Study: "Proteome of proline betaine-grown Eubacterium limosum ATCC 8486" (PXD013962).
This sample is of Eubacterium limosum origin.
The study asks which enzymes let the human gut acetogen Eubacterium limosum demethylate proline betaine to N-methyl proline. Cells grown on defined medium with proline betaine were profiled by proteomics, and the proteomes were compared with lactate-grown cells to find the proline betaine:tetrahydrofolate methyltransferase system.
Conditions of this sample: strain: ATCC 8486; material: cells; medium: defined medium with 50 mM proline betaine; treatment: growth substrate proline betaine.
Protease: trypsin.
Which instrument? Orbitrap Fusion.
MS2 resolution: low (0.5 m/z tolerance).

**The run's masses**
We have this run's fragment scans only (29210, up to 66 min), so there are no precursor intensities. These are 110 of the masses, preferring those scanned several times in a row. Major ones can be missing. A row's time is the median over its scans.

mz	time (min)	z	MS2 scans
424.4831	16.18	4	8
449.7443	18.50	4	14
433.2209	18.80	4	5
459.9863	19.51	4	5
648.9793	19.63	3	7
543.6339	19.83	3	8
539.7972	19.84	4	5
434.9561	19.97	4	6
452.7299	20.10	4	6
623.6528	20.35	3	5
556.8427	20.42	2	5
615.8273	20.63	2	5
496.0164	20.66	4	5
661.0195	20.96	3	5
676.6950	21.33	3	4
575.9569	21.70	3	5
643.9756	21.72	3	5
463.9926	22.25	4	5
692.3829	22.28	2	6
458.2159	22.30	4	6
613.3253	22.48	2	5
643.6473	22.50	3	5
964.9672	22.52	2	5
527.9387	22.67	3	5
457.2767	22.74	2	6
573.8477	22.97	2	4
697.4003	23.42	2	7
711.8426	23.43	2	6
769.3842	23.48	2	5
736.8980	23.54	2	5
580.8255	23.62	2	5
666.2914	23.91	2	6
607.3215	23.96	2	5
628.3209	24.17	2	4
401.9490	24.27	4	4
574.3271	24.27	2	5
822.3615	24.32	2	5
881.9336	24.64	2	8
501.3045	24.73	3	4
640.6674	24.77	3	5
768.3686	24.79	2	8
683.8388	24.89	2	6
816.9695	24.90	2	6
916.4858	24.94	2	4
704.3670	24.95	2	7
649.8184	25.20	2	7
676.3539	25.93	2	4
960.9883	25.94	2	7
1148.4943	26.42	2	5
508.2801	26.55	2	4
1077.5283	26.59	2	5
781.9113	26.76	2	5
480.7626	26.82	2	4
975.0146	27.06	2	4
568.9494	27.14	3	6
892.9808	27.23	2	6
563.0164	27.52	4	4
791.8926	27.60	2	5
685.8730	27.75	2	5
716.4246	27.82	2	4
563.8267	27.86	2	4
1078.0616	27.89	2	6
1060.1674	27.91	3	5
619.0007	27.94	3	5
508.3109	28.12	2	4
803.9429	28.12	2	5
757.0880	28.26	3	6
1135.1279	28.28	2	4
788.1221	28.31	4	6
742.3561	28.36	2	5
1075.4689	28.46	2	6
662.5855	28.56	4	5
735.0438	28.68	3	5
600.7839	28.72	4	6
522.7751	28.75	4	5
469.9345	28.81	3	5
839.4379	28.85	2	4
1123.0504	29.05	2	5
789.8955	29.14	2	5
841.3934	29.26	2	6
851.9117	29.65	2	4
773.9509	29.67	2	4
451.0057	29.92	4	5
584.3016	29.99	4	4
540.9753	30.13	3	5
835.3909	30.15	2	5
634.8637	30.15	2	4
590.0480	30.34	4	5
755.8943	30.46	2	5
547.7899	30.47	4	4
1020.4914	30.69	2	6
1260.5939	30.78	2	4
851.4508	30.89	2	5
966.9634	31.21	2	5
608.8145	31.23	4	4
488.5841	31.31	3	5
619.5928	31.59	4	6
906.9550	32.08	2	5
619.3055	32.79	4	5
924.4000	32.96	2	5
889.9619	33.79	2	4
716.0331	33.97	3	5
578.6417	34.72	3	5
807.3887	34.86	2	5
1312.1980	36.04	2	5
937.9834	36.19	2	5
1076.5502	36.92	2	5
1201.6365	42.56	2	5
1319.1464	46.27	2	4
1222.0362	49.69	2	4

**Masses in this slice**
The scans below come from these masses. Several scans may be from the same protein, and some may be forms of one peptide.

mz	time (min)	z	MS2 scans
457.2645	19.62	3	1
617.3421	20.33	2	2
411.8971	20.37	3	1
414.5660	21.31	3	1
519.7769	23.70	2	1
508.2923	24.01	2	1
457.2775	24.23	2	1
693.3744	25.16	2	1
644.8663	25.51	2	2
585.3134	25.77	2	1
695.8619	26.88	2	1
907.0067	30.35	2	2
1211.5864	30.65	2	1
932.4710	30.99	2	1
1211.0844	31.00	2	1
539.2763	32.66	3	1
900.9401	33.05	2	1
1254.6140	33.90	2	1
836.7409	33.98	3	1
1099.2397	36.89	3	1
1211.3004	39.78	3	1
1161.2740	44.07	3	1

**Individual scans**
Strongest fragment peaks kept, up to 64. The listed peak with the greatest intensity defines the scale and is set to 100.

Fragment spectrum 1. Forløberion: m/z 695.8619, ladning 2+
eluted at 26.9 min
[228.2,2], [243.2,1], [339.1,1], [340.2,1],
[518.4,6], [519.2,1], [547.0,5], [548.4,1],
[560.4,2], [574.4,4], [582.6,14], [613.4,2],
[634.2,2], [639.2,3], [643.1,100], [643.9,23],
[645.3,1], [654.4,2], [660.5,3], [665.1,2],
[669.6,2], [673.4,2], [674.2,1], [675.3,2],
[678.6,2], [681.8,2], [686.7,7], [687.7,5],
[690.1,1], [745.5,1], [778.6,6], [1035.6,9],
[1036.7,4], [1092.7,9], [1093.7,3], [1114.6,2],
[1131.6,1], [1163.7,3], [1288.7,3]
Peptide call: LNAGPC[Carbamidomethyl]GFNTVIK (99%)
Protein: Uncharacterized protein (B2M23_18505, A0AAC9QYF8)
Fragment annotation: b2 at 228.2; y9++ at 518.4; y10++ at 547.0; y5 at 574.4; y11++ at 582.6; b6 at 613.4; y7 at 778.6; y9 at 1035.6; y9 isotope at 1036.7; y10 at 1092.7; y10 isotope at 1093.7; b11-NH3 at 1114.6; b11 at 1131.6; y11 at 1163.7

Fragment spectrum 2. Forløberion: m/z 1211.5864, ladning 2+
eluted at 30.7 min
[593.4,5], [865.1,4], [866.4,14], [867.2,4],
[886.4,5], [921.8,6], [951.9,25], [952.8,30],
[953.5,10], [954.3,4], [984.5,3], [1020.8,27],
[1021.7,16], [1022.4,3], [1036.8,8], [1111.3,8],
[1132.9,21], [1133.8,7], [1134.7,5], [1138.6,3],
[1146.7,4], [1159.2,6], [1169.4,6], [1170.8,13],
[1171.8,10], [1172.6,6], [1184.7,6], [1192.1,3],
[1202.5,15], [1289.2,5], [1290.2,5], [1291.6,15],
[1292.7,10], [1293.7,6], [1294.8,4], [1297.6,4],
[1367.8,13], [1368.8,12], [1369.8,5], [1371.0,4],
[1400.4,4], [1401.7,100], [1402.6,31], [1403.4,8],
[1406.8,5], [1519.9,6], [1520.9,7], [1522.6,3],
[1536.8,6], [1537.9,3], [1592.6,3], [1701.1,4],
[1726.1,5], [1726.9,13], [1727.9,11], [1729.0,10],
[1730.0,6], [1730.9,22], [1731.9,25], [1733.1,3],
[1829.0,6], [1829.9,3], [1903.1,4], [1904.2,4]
Peptide call: EAYVVEPNPETHAVYEGIFEK picked at isotope +1 (80%) / EAYVVEPN[Deamidated]PETHAVYEGIFEK (5%)
The 1 Da shift has two readings: isotope or deamidation.
Protein: Carbohydrate kinase (B2M23_10880, A0AAC9QUM3)
Fragment annotation (best match): y5 at 593.4; y15++ at 866.4; y8 at 984.5; y18-H2O++ at 1020.8; y19++ or b10-NH3 at 1111.3; y20++ at 1146.7; b14 at 1536.8; b14 isotope at 1537.9; y15 at 1730.9; y15 isotope at 1731.9; b16 at 1829.0; b16 isotope at 1829.9

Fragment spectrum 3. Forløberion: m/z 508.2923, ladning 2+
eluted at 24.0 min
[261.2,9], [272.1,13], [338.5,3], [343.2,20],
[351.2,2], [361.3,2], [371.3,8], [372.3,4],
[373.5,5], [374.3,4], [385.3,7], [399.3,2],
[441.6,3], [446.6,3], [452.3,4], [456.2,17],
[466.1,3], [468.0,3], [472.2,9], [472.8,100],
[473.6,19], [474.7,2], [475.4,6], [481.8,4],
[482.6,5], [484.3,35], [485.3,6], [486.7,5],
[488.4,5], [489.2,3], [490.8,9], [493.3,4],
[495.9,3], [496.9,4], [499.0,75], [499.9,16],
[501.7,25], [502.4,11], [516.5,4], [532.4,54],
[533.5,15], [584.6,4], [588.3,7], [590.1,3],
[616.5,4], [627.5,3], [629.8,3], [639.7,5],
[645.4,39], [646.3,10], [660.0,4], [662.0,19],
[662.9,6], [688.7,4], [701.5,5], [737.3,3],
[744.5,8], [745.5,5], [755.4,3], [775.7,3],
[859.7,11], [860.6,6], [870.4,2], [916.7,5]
Peptide call: VGDVLGTINK (99%)
Protein: Carbohydrate kinase (B2M23_10880, A0AAC9QUM3)
Fragment annotation: y2 at 261.2; b3 at 272.1; a4 at 343.2; b4 at 371.3; y3 at 374.3; y4 at 475.4; b5 at 484.3; b5 isotope at 485.3; prec-H2O++ at 499.0; y5 at 532.4; y5 isotope at 533.5; y6 at 645.4; y6 isotope at 646.3; y7 at 744.5; b8 at 755.4; y8 at 859.7; y8 isotope at 860.6

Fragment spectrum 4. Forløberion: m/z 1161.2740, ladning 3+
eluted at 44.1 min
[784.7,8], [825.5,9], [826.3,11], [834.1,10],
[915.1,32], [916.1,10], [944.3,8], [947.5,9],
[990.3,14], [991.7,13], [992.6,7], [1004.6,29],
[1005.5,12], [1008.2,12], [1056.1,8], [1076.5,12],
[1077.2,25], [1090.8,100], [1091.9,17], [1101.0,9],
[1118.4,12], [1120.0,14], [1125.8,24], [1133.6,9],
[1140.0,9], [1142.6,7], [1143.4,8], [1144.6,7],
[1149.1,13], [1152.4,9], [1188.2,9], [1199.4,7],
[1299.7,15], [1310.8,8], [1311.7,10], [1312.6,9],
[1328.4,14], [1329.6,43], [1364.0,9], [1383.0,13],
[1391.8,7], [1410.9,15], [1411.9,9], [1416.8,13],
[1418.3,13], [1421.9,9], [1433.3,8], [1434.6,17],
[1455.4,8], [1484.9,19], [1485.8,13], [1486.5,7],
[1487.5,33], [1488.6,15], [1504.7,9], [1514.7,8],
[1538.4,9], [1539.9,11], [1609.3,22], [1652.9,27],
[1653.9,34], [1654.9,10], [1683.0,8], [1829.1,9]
Peptide call: LQLDGLWGPYDAPIIPDAWLLEGGQTSAGSIVK picked at isotope +1 (90%)
Protein: Carbohydrate kinase (B2M23_10880, A0AAC9QUM3)
Fragment annotation: b7 at 826.3; y18++ at 915.1; y10 at 947.5; y11 at 1004.6; y11 isotope at 1005.5; y21++ at 1076.5; b20++ at 1118.4; y12 at 1133.6; y25++ at 1299.7; b12-H2O at 1311.7; y26++ at 1328.4; b12 at 1329.6; b26++ at 1410.9; b14 at 1539.9; b15 at 1652.9; b15 isotope at 1653.9; y18 at 1829.1

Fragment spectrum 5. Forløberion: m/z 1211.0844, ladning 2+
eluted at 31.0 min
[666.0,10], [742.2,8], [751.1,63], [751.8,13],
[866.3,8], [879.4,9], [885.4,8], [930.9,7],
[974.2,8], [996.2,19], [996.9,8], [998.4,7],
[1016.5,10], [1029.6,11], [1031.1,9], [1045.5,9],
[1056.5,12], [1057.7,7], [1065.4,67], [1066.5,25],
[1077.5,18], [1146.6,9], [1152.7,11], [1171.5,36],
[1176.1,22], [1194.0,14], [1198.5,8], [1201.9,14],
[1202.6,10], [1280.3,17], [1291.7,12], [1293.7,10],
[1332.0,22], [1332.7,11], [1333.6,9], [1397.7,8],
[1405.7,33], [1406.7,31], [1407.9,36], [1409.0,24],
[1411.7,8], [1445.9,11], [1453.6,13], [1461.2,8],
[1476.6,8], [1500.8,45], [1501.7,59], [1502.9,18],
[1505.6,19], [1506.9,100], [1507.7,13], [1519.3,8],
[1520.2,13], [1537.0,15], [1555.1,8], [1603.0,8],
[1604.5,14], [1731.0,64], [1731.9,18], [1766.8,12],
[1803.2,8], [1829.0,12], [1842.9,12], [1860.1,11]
Peptide call: EAYVVEPNPETHAVYEGIFEK (90%)
Protein: Carbohydrate kinase (B2M23_10880, A0AAC9QUM3)
Fragment annotation: y15++ at 866.3; y7 or b8-NH3 at 885.4; y16++ at 930.9; y18++ at 1029.6; y11 at 1293.7; y13-NH3 at 1502.9; y13 at 1520.2; b14 at 1537.0; y15 at 1731.0; y15 isotope at 1731.9; b16 at 1829.0; y16 at 1860.1

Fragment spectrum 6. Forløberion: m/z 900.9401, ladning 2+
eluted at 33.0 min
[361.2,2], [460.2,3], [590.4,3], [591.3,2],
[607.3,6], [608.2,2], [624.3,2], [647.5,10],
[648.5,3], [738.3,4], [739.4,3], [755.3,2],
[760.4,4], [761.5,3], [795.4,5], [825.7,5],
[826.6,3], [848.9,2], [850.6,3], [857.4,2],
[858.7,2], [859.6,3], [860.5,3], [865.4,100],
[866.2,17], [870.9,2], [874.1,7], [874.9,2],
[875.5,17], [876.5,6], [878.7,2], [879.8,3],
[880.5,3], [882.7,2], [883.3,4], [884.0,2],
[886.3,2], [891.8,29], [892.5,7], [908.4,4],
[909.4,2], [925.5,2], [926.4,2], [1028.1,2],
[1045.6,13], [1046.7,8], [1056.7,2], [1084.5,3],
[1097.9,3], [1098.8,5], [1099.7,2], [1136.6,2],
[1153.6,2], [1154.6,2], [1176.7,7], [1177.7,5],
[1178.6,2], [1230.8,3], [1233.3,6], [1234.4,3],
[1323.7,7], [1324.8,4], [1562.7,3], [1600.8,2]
Peptide call: QANYFMGIDLGTQSVR picked at isotope +1 (99%)
Protein: Carbohydrate kinase (B2M23_10880, A0AAC9QUM3)
Fragment annotation: y3 at 361.2; b4-NH3 at 460.2; y5 at 590.4; b5-NH3 at 607.3; b5-NH3 isotope at 608.2; b5 at 624.3; y6 at 647.5; y6 isotope at 648.5; b6-NH3 at 738.3; b6 at 755.3; y7 at 760.4; b7-NH3 at 795.4; y8 at 875.5; y8 isotope at 876.5; prec-H2O++ at 891.8; b8-NH3 at 908.4; b8-NH3 isotope at 909.4; b8 at 925.5; y10 at 1045.6; y10 isotope at 1046.7; b10-NH3 at 1136.6; b10 at 1153.6; y11 at 1176.7; y11 isotope at 1177.7; y12 at 1323.7; y12 isotope at 1324.8; y14 at 1600.8

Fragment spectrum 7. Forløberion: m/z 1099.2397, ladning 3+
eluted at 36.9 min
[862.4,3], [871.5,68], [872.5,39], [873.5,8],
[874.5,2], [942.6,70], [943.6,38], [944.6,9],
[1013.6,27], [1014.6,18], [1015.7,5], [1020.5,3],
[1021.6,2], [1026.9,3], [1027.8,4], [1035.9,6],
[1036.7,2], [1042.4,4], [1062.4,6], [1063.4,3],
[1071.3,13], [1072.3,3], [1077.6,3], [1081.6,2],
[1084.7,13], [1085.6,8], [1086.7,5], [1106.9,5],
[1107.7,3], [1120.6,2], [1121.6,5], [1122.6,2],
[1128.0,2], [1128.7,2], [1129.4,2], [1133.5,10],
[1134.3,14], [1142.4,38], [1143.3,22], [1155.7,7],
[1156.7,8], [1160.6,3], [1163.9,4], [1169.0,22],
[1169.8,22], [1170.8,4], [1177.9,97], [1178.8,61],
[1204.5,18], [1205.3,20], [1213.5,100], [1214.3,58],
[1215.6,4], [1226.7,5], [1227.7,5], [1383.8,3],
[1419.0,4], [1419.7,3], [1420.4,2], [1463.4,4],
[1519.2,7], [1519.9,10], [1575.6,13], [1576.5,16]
Peptide call: QAVLPDADKFETVENIEAVAAAAAPNEASIIK (90%)
Protein: Ion-translocating oxidoreductase complex subunit G (rnfG, A0ABT5UPW6)
Fragment annotation: y8 at 871.5; y8 isotope at 872.5; y9 at 942.6; y9 isotope at 943.6; y10 at 1013.6; y10 isotope at 1014.6; b20++ at 1071.3; y11 at 1084.7; b22++ at 1142.4; y12 at 1155.7; b23++ at 1177.9; b24++ at 1213.5; y13 at 1226.7; y13 isotope at 1227.7; b31++ or y31-H2O++ at 1575.6

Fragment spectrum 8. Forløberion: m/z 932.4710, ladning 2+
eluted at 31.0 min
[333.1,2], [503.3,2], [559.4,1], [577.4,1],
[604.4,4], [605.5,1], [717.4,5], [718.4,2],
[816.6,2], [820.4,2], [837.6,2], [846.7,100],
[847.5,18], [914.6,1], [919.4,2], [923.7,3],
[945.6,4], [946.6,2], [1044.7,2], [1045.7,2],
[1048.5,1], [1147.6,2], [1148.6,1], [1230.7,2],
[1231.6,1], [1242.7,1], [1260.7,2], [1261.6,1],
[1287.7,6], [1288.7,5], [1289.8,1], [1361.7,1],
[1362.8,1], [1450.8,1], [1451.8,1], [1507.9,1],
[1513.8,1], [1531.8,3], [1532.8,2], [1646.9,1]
Peptide call: TAPSGYGGEVEVLTGIDAK (99%)
Protein: Ion-translocating oxidoreductase complex subunit G (rnfG, A0ABT5UPW6)
Fragment annotation: y5 at 503.3; y6 at 604.4; y6 isotope at 605.5; y7 at 717.4; y7 isotope at 718.4; y8 at 816.6; b9 at 820.4; y17-H2O++ at 837.6; y17++ at 846.7; b10 at 919.4; prec-H2O++ at 923.7; y9 at 945.6; y9 isotope at 946.6; y10 at 1044.7; y10 isotope at 1045.7; b11 at 1048.5; b12 at 1147.6; b12 isotope at 1148.6; b13-H2O at 1242.7; b13 at 1260.7; b13 isotope at 1261.6; y13 at 1287.7; y13 isotope at 1288.7; b14 at 1361.7; b14 isotope at 1362.8; b16-H2O at 1513.8; b16 at 1531.8; b16 isotope at 1532.8; b17 at 1646.9

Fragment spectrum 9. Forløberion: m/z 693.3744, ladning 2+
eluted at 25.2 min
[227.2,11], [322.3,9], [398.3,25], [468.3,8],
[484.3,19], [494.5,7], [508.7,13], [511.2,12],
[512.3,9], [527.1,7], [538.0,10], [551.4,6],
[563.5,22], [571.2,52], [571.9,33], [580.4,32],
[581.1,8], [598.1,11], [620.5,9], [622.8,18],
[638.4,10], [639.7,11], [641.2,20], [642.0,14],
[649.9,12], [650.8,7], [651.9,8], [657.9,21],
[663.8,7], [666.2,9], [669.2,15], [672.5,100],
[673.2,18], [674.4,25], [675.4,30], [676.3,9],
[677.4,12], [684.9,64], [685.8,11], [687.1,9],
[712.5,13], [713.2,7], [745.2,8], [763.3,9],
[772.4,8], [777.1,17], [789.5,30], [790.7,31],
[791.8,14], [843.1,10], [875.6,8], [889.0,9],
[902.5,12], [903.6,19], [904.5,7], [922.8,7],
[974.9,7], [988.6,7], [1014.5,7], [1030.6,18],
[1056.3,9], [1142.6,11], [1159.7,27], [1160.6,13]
Peptide call: IIEQLDYINHK (99%)
Protein: Carbohydrate kinase (B2M23_10880, A0AAC9QUM3)
Fragment annotation: b2 at 227.2; y3 at 398.3; b4 at 484.3; y9++ or b5-NH3 at 580.4; b10++ at 620.5; y5 at 674.4; b6 at 712.5; y6-NH3 at 772.4; y6 at 789.5; b7 at 875.6; y7 at 902.5; b8 at 988.6; y8 at 1030.6; y9-NH3 at 1142.6; y9 at 1159.7; y9 isotope at 1160.6

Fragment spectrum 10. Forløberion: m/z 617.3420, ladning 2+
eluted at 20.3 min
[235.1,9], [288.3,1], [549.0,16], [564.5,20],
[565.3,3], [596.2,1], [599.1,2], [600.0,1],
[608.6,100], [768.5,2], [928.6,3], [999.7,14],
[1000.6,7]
Peptide call: HPAC[Carbamidomethyl]PVAVGVVK (90%)
Protein: Uncharacterized protein (B2M23_18505, A0AAC9QYF8)
Fragment annotation: b2 at 235.1; b3-H2O at 288.3; y11++ at 549.0; prec-H2O++ at 608.6; y8 at 768.5; y9 at 928.6; y10 at 999.7; y10 isotope at 1000.6

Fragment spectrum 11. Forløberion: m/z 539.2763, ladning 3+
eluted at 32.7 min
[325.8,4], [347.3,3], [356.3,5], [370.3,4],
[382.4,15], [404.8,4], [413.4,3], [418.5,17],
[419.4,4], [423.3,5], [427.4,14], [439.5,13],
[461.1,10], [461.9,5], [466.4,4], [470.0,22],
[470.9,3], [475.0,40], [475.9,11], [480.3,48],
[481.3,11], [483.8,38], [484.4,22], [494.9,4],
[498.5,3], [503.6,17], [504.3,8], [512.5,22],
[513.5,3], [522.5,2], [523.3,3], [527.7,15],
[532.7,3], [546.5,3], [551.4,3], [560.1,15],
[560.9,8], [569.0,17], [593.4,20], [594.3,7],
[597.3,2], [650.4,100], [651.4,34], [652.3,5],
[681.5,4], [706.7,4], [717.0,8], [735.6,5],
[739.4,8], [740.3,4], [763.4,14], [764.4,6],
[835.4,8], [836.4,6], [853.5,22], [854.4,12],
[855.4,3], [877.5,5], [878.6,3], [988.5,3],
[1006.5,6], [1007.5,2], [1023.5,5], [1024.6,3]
Peptide call: ELHDMLNIGLGFEK (99%)
Protein: TfoX/Sxy family DNA transformation protein (B2M23_09015, A0A0U3GBA3)
Fragment annotation: y7++ at 382.4; y3 at 423.3; b7++ at 427.4; y8++ at 439.5; b8-H2O++ at 475.0; y4 at 480.3; y4 isotope at 481.3; b8++ at 483.8; b9++ at 512.5; b10++ at 569.0; y5 at 593.4; y5 isotope at 594.3; b11++ at 597.3; y6 at 650.4; y6 isotope at 651.4; b6 at 739.4; b6 isotope at 740.3; y7 at 763.4; y7 isotope at 764.4; b7-H2O at 835.4; b7 at 853.5; b7 isotope at 854.4; y8 at 877.5; y8 isotope at 878.6; b9-NH3 at 1006.5; b9-NH3 isotope at 1007.5; b9 at 1023.5; b9 isotope at 1024.6

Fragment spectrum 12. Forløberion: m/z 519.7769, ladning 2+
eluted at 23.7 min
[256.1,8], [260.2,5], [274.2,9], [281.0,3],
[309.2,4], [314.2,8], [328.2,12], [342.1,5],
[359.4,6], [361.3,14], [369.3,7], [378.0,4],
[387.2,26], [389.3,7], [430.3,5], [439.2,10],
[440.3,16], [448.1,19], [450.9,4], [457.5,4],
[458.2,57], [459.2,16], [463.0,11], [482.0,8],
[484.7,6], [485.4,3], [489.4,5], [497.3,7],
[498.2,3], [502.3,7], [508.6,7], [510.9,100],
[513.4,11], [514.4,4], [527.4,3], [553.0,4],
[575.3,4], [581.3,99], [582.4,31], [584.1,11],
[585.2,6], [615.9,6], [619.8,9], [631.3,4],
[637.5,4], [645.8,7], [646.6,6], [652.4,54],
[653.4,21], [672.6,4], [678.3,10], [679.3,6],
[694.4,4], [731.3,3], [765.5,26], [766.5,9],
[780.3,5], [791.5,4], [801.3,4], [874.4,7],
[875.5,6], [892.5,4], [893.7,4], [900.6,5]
Peptide call: GSELAGYTIK (99%)
Protein: Ion-translocating oxidoreductase complex subunit G (rnfG, A0ABT5UPW6)
Fragment annotation: b3-H2O at 256.1; y2 at 260.2; b3 at 274.2; y3 at 361.3; b4-H2O at 369.3; b4 at 387.2; a5 at 430.3; b5-H2O at 440.3; y8++ at 448.1; b5 at 458.2; b5 isotope at 459.2; b6-H2O at 497.3; prec-H2O++ at 510.9; y5 at 581.3; y5 isotope at 582.4; y6 at 652.4; y6 isotope at 653.4; b7 at 678.3; b7 isotope at 679.3; y7 at 765.5; y7 isotope at 766.5; b9-H2O at 874.4; b9 at 892.5

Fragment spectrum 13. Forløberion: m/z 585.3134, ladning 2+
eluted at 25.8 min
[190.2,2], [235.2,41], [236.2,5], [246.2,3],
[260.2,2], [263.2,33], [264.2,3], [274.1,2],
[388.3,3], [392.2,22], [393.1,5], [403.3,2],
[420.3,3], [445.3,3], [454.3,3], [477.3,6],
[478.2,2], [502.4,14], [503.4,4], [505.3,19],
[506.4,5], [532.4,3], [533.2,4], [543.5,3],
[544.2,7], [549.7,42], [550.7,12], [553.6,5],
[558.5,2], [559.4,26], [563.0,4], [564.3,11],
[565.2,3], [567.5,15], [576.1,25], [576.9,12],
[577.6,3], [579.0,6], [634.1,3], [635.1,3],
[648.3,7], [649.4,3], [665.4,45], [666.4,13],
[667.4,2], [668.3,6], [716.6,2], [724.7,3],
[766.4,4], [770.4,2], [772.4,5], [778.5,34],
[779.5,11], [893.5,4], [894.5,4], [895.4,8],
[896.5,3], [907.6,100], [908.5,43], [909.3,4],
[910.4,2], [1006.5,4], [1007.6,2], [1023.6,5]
Peptide call: YVEIYNQLK (99%)
Protein: Carbohydrate kinase (B2M23_10880, A0AAC9QUM3)
Fragment annotation: a2 at 235.2; y2 at 260.2; b2 at 263.2; y3 at 388.3; b3 at 392.2; b3 isotope at 393.1; y7++ at 454.3; a4 at 477.3; y4 at 502.4; y4 isotope at 503.4; b4 at 505.3; b4 isotope at 506.4; prec-H2O++ at 576.1; y5 at 665.4; y5 isotope at 666.4; b5 at 668.3; y6 at 778.5; y6 isotope at 779.5; b7-NH3 at 893.5; y7 at 907.6; y7 isotope at 908.5; b8 at 1023.6

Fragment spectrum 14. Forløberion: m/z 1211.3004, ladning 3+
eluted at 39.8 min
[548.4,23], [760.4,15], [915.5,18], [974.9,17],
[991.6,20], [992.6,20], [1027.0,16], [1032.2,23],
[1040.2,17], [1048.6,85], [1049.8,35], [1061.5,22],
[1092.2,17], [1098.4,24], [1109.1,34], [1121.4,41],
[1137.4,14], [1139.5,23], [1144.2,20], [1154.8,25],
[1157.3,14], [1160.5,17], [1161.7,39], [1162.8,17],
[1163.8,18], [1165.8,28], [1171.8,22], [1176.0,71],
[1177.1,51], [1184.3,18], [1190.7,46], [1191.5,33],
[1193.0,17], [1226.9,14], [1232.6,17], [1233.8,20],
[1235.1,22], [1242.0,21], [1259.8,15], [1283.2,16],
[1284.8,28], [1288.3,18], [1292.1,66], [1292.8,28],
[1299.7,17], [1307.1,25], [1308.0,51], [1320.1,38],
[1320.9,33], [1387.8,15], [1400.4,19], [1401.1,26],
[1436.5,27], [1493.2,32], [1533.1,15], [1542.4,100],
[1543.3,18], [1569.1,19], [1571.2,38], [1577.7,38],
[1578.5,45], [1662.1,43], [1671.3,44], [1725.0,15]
Peptide call: VWMQ[Deamidated]IISDVTGKPIVVTEDAGASALGC[Carbamidomethyl]AIVASVGSK picked at isotope +1 (70%) / VWMQIISDVTGKPIVVTEDAGASALGC[Carbamidomethyl]AIVASVGSK picked at isotope +2 (20%)
The 1 Da shift has two readings: isotope or deamidation.
Protein: Carbohydrate kinase (B2M23_10880, A0AAC9QUM3)
Fragment annotation (best match): y6 at 548.4; y8 at 760.4; y10 at 991.6; y11 at 1048.6; y11 isotope at 1049.8; b21++ at 1121.4; y12 at 1161.7; y12 isotope at 1162.8; b24-H2O++ at 1226.9; y13 at 1232.6; b25-H2O++ at 1283.2; b25++ at 1292.1; b27++ at 1401.1; b28++ at 1436.5; b29++ at 1493.2; b30++ at 1542.4; b31++ at 1577.7; b33-H2O++ at 1662.1; b33++ at 1671.3

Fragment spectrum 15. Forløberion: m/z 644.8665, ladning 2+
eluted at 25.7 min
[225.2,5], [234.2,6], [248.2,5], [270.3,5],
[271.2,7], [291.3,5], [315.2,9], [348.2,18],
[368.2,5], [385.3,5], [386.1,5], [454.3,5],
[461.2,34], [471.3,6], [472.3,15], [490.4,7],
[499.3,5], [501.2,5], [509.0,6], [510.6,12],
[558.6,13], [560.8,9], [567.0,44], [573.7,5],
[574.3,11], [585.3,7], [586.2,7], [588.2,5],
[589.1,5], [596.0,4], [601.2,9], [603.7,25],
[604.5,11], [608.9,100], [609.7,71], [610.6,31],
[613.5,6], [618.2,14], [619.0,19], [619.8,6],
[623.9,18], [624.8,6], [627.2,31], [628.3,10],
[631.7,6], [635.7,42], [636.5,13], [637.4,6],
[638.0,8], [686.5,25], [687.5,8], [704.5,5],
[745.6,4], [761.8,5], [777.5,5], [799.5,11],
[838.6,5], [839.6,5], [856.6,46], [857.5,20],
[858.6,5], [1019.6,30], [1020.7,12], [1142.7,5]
Peptide call: GVIYGLTLSHTK (99%)
Protein: Carbohydrate kinase (B2M23_10880, A0AAC9QUM3)
Fragment annotation: y2 at 248.2; b3 at 270.3; y3-NH3 at 368.2; y3 at 385.3; y4-H2O at 454.3; y4 or b5-H2O at 472.3; b5 at 490.4; y9++ at 510.6; y10++ at 567.0; prec-H2O++ at 635.7; y6 at 686.5; y6 isotope at 687.5; b7 at 704.5; y7 at 799.5; y8-H2O at 838.6; y8 at 856.6; y8 isotope at 857.5; y9 at 1019.6; y9 isotope at 1020.7; b11 at 1142.7

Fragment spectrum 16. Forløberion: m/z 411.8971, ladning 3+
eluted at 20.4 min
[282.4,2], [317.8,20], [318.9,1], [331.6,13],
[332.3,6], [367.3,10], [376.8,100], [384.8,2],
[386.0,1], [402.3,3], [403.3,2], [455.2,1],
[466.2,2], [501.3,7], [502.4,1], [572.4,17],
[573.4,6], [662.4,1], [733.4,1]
Peptide call: HPAC[Carbamidomethyl]PVAVGVVK (90%)
Protein: Uncharacterized protein (B2M23_18505, A0AAC9QYF8)
Fragment annotation: b5++ at 282.4; b6++ at 331.6; b7++ at 367.3; y8++ at 384.8; y4 at 402.3; b4 at 466.2; y5 at 501.3; y5 isotope at 502.4; y6 at 572.4; y6 isotope at 573.4; b6 at 662.4; b7 at 733.4

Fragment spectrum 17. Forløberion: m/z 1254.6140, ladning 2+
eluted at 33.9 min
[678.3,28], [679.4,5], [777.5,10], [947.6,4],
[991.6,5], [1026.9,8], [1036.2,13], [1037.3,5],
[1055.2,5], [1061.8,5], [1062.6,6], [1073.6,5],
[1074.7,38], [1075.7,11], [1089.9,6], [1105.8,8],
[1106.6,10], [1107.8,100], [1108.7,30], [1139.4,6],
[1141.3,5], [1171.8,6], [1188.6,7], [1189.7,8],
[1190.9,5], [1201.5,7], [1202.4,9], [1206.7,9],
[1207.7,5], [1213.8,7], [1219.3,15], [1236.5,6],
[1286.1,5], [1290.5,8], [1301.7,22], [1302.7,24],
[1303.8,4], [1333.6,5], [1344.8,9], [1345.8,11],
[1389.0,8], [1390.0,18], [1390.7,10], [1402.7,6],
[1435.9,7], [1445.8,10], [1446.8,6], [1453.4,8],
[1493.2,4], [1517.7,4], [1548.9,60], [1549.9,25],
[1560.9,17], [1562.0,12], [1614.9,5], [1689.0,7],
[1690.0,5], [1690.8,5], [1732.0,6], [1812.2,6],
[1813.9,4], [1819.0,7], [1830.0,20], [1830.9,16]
Peptide call: NIIDSFEQN[Deamidated]GSPVNTIVGC[Carbamidomethyl]GGVTK picked at isotope +1 (80%)
Protein: Carbohydrate kinase (B2M23_10880, A0AAC9QUM3), if the peptide is right
Fragment annotation: y7 at 678.3; y7 isotope at 679.4; y8 at 777.5; b8 at 947.6; y10 at 991.6; b9 at 1062.6; y11 at 1105.8; b11-H2O at 1188.6; b11-NH3 at 1189.7; b11-NH3 isotope at 1190.9; b11 at 1206.7; b11 isotope at 1207.7; y13 at 1301.7; b13 at 1402.7; y15 at 1445.8; y15 isotope at 1446.8; y16 at 1560.9; y16 isotope at 1562.0; y17 at 1689.0; y17 isotope at 1690.0; b17 at 1830.0; b17 isotope at 1830.9

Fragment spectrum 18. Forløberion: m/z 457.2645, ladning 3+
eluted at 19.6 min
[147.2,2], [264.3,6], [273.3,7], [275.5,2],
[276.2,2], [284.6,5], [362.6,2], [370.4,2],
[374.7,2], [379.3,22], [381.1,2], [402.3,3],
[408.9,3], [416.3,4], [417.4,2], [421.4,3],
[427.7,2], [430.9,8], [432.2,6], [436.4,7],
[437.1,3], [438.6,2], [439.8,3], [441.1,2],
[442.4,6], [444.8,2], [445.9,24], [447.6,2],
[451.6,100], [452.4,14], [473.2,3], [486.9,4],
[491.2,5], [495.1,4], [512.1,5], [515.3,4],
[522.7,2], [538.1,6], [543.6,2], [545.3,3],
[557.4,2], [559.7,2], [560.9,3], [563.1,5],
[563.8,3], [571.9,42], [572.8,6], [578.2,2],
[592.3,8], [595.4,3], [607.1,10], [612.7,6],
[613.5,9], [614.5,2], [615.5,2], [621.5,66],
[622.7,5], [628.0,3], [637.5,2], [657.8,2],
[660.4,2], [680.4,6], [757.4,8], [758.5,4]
Peptide call: KVGINTPDELRK (99%)
Protein: TfoX/Sxy family DNA transformation protein (B2M23_09015, A0A0U3GBA3)
Fragment annotation: y6++ at 379.3; y3 at 416.3; prec-H2O+++ at 451.6; y8++ at 486.9; y4 at 545.3; y10++ at 571.9; b6 at 613.5; b6 isotope at 614.5; y11++ at 621.5; y5 at 660.4; y6 at 757.4; y6 isotope at 758.5

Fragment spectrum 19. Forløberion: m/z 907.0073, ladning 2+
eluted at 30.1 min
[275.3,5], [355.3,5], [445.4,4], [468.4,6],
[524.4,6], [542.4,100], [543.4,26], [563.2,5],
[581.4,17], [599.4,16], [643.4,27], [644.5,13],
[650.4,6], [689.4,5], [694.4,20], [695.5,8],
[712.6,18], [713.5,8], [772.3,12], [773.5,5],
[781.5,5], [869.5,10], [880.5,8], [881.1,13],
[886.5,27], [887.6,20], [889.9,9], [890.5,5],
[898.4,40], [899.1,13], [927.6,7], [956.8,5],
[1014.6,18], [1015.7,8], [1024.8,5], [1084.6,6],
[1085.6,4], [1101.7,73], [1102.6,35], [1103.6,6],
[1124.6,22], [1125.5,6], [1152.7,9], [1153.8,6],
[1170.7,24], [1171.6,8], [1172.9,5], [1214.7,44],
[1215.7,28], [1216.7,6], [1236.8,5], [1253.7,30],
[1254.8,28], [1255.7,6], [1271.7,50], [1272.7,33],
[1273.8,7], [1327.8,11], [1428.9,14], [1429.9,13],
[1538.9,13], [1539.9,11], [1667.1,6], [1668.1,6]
Peptide call: ITGITILSQNETPGLGAK (99%)
Protein: Ion-translocating oxidoreductase complex subunit G (rnfG, A0ABT5UPW6)
Fragment annotation: y3 at 275.3; y5 at 445.4; b5-H2O at 468.4; y6-H2O at 524.4; y6 at 542.4; y6 isotope at 543.4; b6-H2O at 581.4; b6 at 599.4; y7 at 643.4; y7 isotope at 644.5; b7-H2O at 694.4; b7 at 712.6; b7 isotope at 713.5; y8 at 772.3; y8 isotope at 773.5; b8-H2O at 781.5; y9-NH3 at 869.5; y9 at 886.5; prec-H2O++ at 898.4; b9 at 927.6; y10 at 1014.6; y10 isotope at 1015.7; y11-NH3 at 1084.6; y11-NH3 isotope at 1085.6; y11 at 1101.7; y11 isotope at 1102.6; b11-H2O at 1152.7; b11 at 1170.7; b11 isotope at 1171.6; y12 at 1214.7; y12 isotope at 1215.7; b12-H2O at 1253.7; b12 at 1271.7; b12 isotope at 1272.7; y13 at 1327.8; y14 at 1428.9; y14 isotope at 1429.9; b15 at 1538.9; b15 isotope at 1539.9; b17 at 1667.1; b17 isotope at 1668.1

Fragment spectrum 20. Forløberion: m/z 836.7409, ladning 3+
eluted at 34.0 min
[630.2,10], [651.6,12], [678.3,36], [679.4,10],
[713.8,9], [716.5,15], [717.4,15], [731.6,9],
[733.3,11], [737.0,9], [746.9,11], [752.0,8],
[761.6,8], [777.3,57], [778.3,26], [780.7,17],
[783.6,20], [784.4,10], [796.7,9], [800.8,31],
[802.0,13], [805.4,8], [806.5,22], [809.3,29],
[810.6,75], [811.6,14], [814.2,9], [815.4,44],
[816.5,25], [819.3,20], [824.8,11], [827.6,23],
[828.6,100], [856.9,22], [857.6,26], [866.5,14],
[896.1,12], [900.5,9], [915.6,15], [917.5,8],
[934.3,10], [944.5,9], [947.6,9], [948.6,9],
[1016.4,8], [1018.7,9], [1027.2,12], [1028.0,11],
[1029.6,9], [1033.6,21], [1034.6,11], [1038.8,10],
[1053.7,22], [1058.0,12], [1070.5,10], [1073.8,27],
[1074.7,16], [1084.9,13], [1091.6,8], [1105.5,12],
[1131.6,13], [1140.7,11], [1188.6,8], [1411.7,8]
Peptide call: NIIDSFEQN[Deamidated]GSPVNTIVGC[Carbamidomethyl]GGVTK picked at isotope +1 (50%)
Protein: Carbohydrate kinase (B2M23_10880, A0AAC9QUM3), if the peptide is right
Fragment annotation: y13++ at 651.6; y7 at 678.3; y7 isotope at 679.4; y8 at 777.3; y8 isotope at 778.3; b15++ at 809.3; b7 at 819.3; b17++ at 915.6; y11 at 1105.5; y22++ at 1140.7

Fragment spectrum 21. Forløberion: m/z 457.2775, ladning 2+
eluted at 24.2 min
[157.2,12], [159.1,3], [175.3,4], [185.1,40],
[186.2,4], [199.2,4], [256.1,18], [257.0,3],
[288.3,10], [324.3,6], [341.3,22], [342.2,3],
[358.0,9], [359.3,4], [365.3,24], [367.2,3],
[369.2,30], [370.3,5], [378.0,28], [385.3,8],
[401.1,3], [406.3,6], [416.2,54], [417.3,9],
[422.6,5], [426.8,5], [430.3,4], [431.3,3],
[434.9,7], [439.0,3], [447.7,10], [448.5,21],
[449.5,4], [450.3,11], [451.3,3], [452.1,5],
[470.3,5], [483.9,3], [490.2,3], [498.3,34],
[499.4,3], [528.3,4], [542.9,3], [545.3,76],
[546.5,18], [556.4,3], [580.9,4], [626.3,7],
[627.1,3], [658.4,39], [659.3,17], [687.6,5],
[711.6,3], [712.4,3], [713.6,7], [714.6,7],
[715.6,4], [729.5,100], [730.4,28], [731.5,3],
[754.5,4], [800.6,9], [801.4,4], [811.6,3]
Peptide call: LAALEGAIR (99%)
Protein: TfoX/Sxy family DNA transformation protein (B2M23_09015, A0A0U3GBA3)
Fragment annotation: a2 or y1-H2O at 157.2; b2 at 185.1; b3 at 256.1; y2 at 288.3; a4 or y3-H2O at 341.3; y3 at 359.3; y7++ at 365.3; b4 at 369.2; b4 isotope at 370.3; y4 at 416.2; y4 isotope at 417.3; prec-H2O++ at 448.5; a5 at 470.3; b5 at 498.3; b5 isotope at 499.4; y5-NH3 at 528.3; y5 at 545.3; y5 isotope at 546.5; b7 at 626.3; y6 at 658.4; y6 isotope at 659.3; y7 at 729.5; y7 isotope at 730.4; y8 at 800.6; y8 isotope at 801.4

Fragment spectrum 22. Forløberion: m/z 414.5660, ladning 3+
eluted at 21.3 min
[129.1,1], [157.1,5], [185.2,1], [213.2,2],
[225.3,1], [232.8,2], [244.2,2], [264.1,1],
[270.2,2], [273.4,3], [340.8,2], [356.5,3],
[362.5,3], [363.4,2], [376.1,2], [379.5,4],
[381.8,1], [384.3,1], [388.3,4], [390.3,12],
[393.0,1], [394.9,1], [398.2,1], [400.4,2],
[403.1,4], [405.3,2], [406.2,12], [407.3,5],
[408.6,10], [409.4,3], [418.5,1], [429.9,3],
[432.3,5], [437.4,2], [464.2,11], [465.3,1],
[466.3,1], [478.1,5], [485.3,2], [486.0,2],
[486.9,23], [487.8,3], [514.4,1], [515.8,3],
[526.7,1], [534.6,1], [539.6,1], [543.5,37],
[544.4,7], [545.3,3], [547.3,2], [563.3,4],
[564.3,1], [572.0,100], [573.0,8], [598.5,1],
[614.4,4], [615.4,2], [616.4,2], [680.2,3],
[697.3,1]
Against scan 18, the neutral mass is about 128.10 Da lighter. Recurring here: that scan's y6++, y8++ and y10++.
Peptide call: VGINTPDELRK (99%)
Protein: TfoX/Sxy family DNA transformation protein (B2M23_09015, A0A0U3GBA3)
Fragment annotation: b2 at 157.1; b3 at 270.2; y6++ at 379.5; prec-H2O+++ at 408.6; y7++ at 429.9; y8++ at 486.9; y9++ at 543.5; y10++ at 572.0

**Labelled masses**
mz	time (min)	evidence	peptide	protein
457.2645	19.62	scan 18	KVGINTPDELRK	TfoX/Sxy family DNA transformation protein (A0A0U3GBA3)
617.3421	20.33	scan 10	HPAC[Carbamidomethyl]PVAVGVVK	Uncharacterized protein (A0AAC9QYF8)
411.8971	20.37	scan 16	HPAC[Carbamidomethyl]PVAVGVVK	Uncharacterized protein (A0AAC9QYF8)
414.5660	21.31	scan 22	VGINTPDELRK	TfoX/Sxy family DNA transformation protein (A0A0U3GBA3)
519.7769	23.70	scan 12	GSELAGYTIK	rnfG
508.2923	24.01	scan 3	VGDVLGTINK	Carbohydrate kinase (A0AAC9QUM3)
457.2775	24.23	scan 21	LAALEGAIR	TfoX/Sxy family DNA transformation protein (A0A0U3GBA3)
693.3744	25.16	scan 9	IIEQLDYINHK	Carbohydrate kinase (A0AAC9QUM3)
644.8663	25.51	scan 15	GVIYGLTLSHTK	Carbohydrate kinase (A0AAC9QUM3)
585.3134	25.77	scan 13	YVEIYNQLK	Carbohydrate kinase (A0AAC9QUM3)
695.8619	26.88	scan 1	LNAGPC[Carbamidomethyl]GFNTVIK	Uncharacterized protein (A0AAC9QYF8)
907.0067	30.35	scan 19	ITGITILSQNETPGLGAK	rnfG
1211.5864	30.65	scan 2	EAYVVEPNPETHAVYEGIFEK picked at isotope +1 (uncertain)	Carbohydrate kinase (A0AAC9QUM3)
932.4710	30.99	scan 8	TAPSGYGGEVEVLTGIDAK	rnfG
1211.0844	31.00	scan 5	EAYVVEPNPETHAVYEGIFEK	Carbohydrate kinase (A0AAC9QUM3)
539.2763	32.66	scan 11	ELHDMLNIGLGFEK	TfoX/Sxy family DNA transformation protein (A0A0U3GBA3)
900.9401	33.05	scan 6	QANYFMGIDLGTQSVR picked at isotope +1	Carbohydrate kinase (A0AAC9QUM3)
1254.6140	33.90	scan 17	NIIDSFEQN[Deamidated]GSPVNTIVGC[Carbamidomethyl]GGVTK picked at isotope +1 (uncertain)	Carbohydrate kinase (A0AAC9QUM3), if the peptide is right
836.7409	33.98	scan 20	NIIDSFEQN[Deamidated]GSPVNTIVGC[Carbamidomethyl]GGVTK picked at isotope +1 (uncertain)	Carbohydrate kinase (A0AAC9QUM3), if the peptide is right
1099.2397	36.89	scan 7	QAVLPDADKFETVENIEAVAAAAAPNEASIIK	rnfG
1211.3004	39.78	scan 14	VWMQ[Deamidated]IISDVTGKPIVVTEDAGASALGC[Carbamidomethyl]AIVASVGSK picked at isotope +1 (uncertain)	Carbohydrate kinase (A0AAC9QUM3)
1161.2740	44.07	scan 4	LQLDGLWGPYDAPIIPDAWLLEGGQTSAGSIVK picked at isotope +1	Carbohydrate kinase (A0AAC9QUM3)

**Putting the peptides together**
- Scans 1, 10 and 16: 2 peptides of Uncharacterized protein (B2M23_18505, A0AAC9QYF8). These scans cover residues 6-18 and 75-86 of its 105 residues.
- Scans 2, 3, 4, 5, 6, 9, 13, 14 and 15: 8 peptides of Carbohydrate kinase (B2M23_10880, A0AAC9QUM3). These scans cover residues 3-18, 157-167, 216-225, 279-311, 363-374, 417-452 and 467-496 of its 501 residues. Scans 17 and 20 may belong here too.
- Scans 7, 8, 12 and 19: 4 peptides of Ion-translocating oxidoreductase complex subunit G (rnfG, A0ABT5UPW6). These scans cover residues 56-87, 95-123 and 126-143 of its 209 residues.
- Scans 11, 18, 21 and 22: 4 peptides of TfoX/Sxy family DNA transformation protein (B2M23_09015, A0A0U3GBA3). These scans cover residues 9-22, 26-37 and 60-68 of its 92 residues.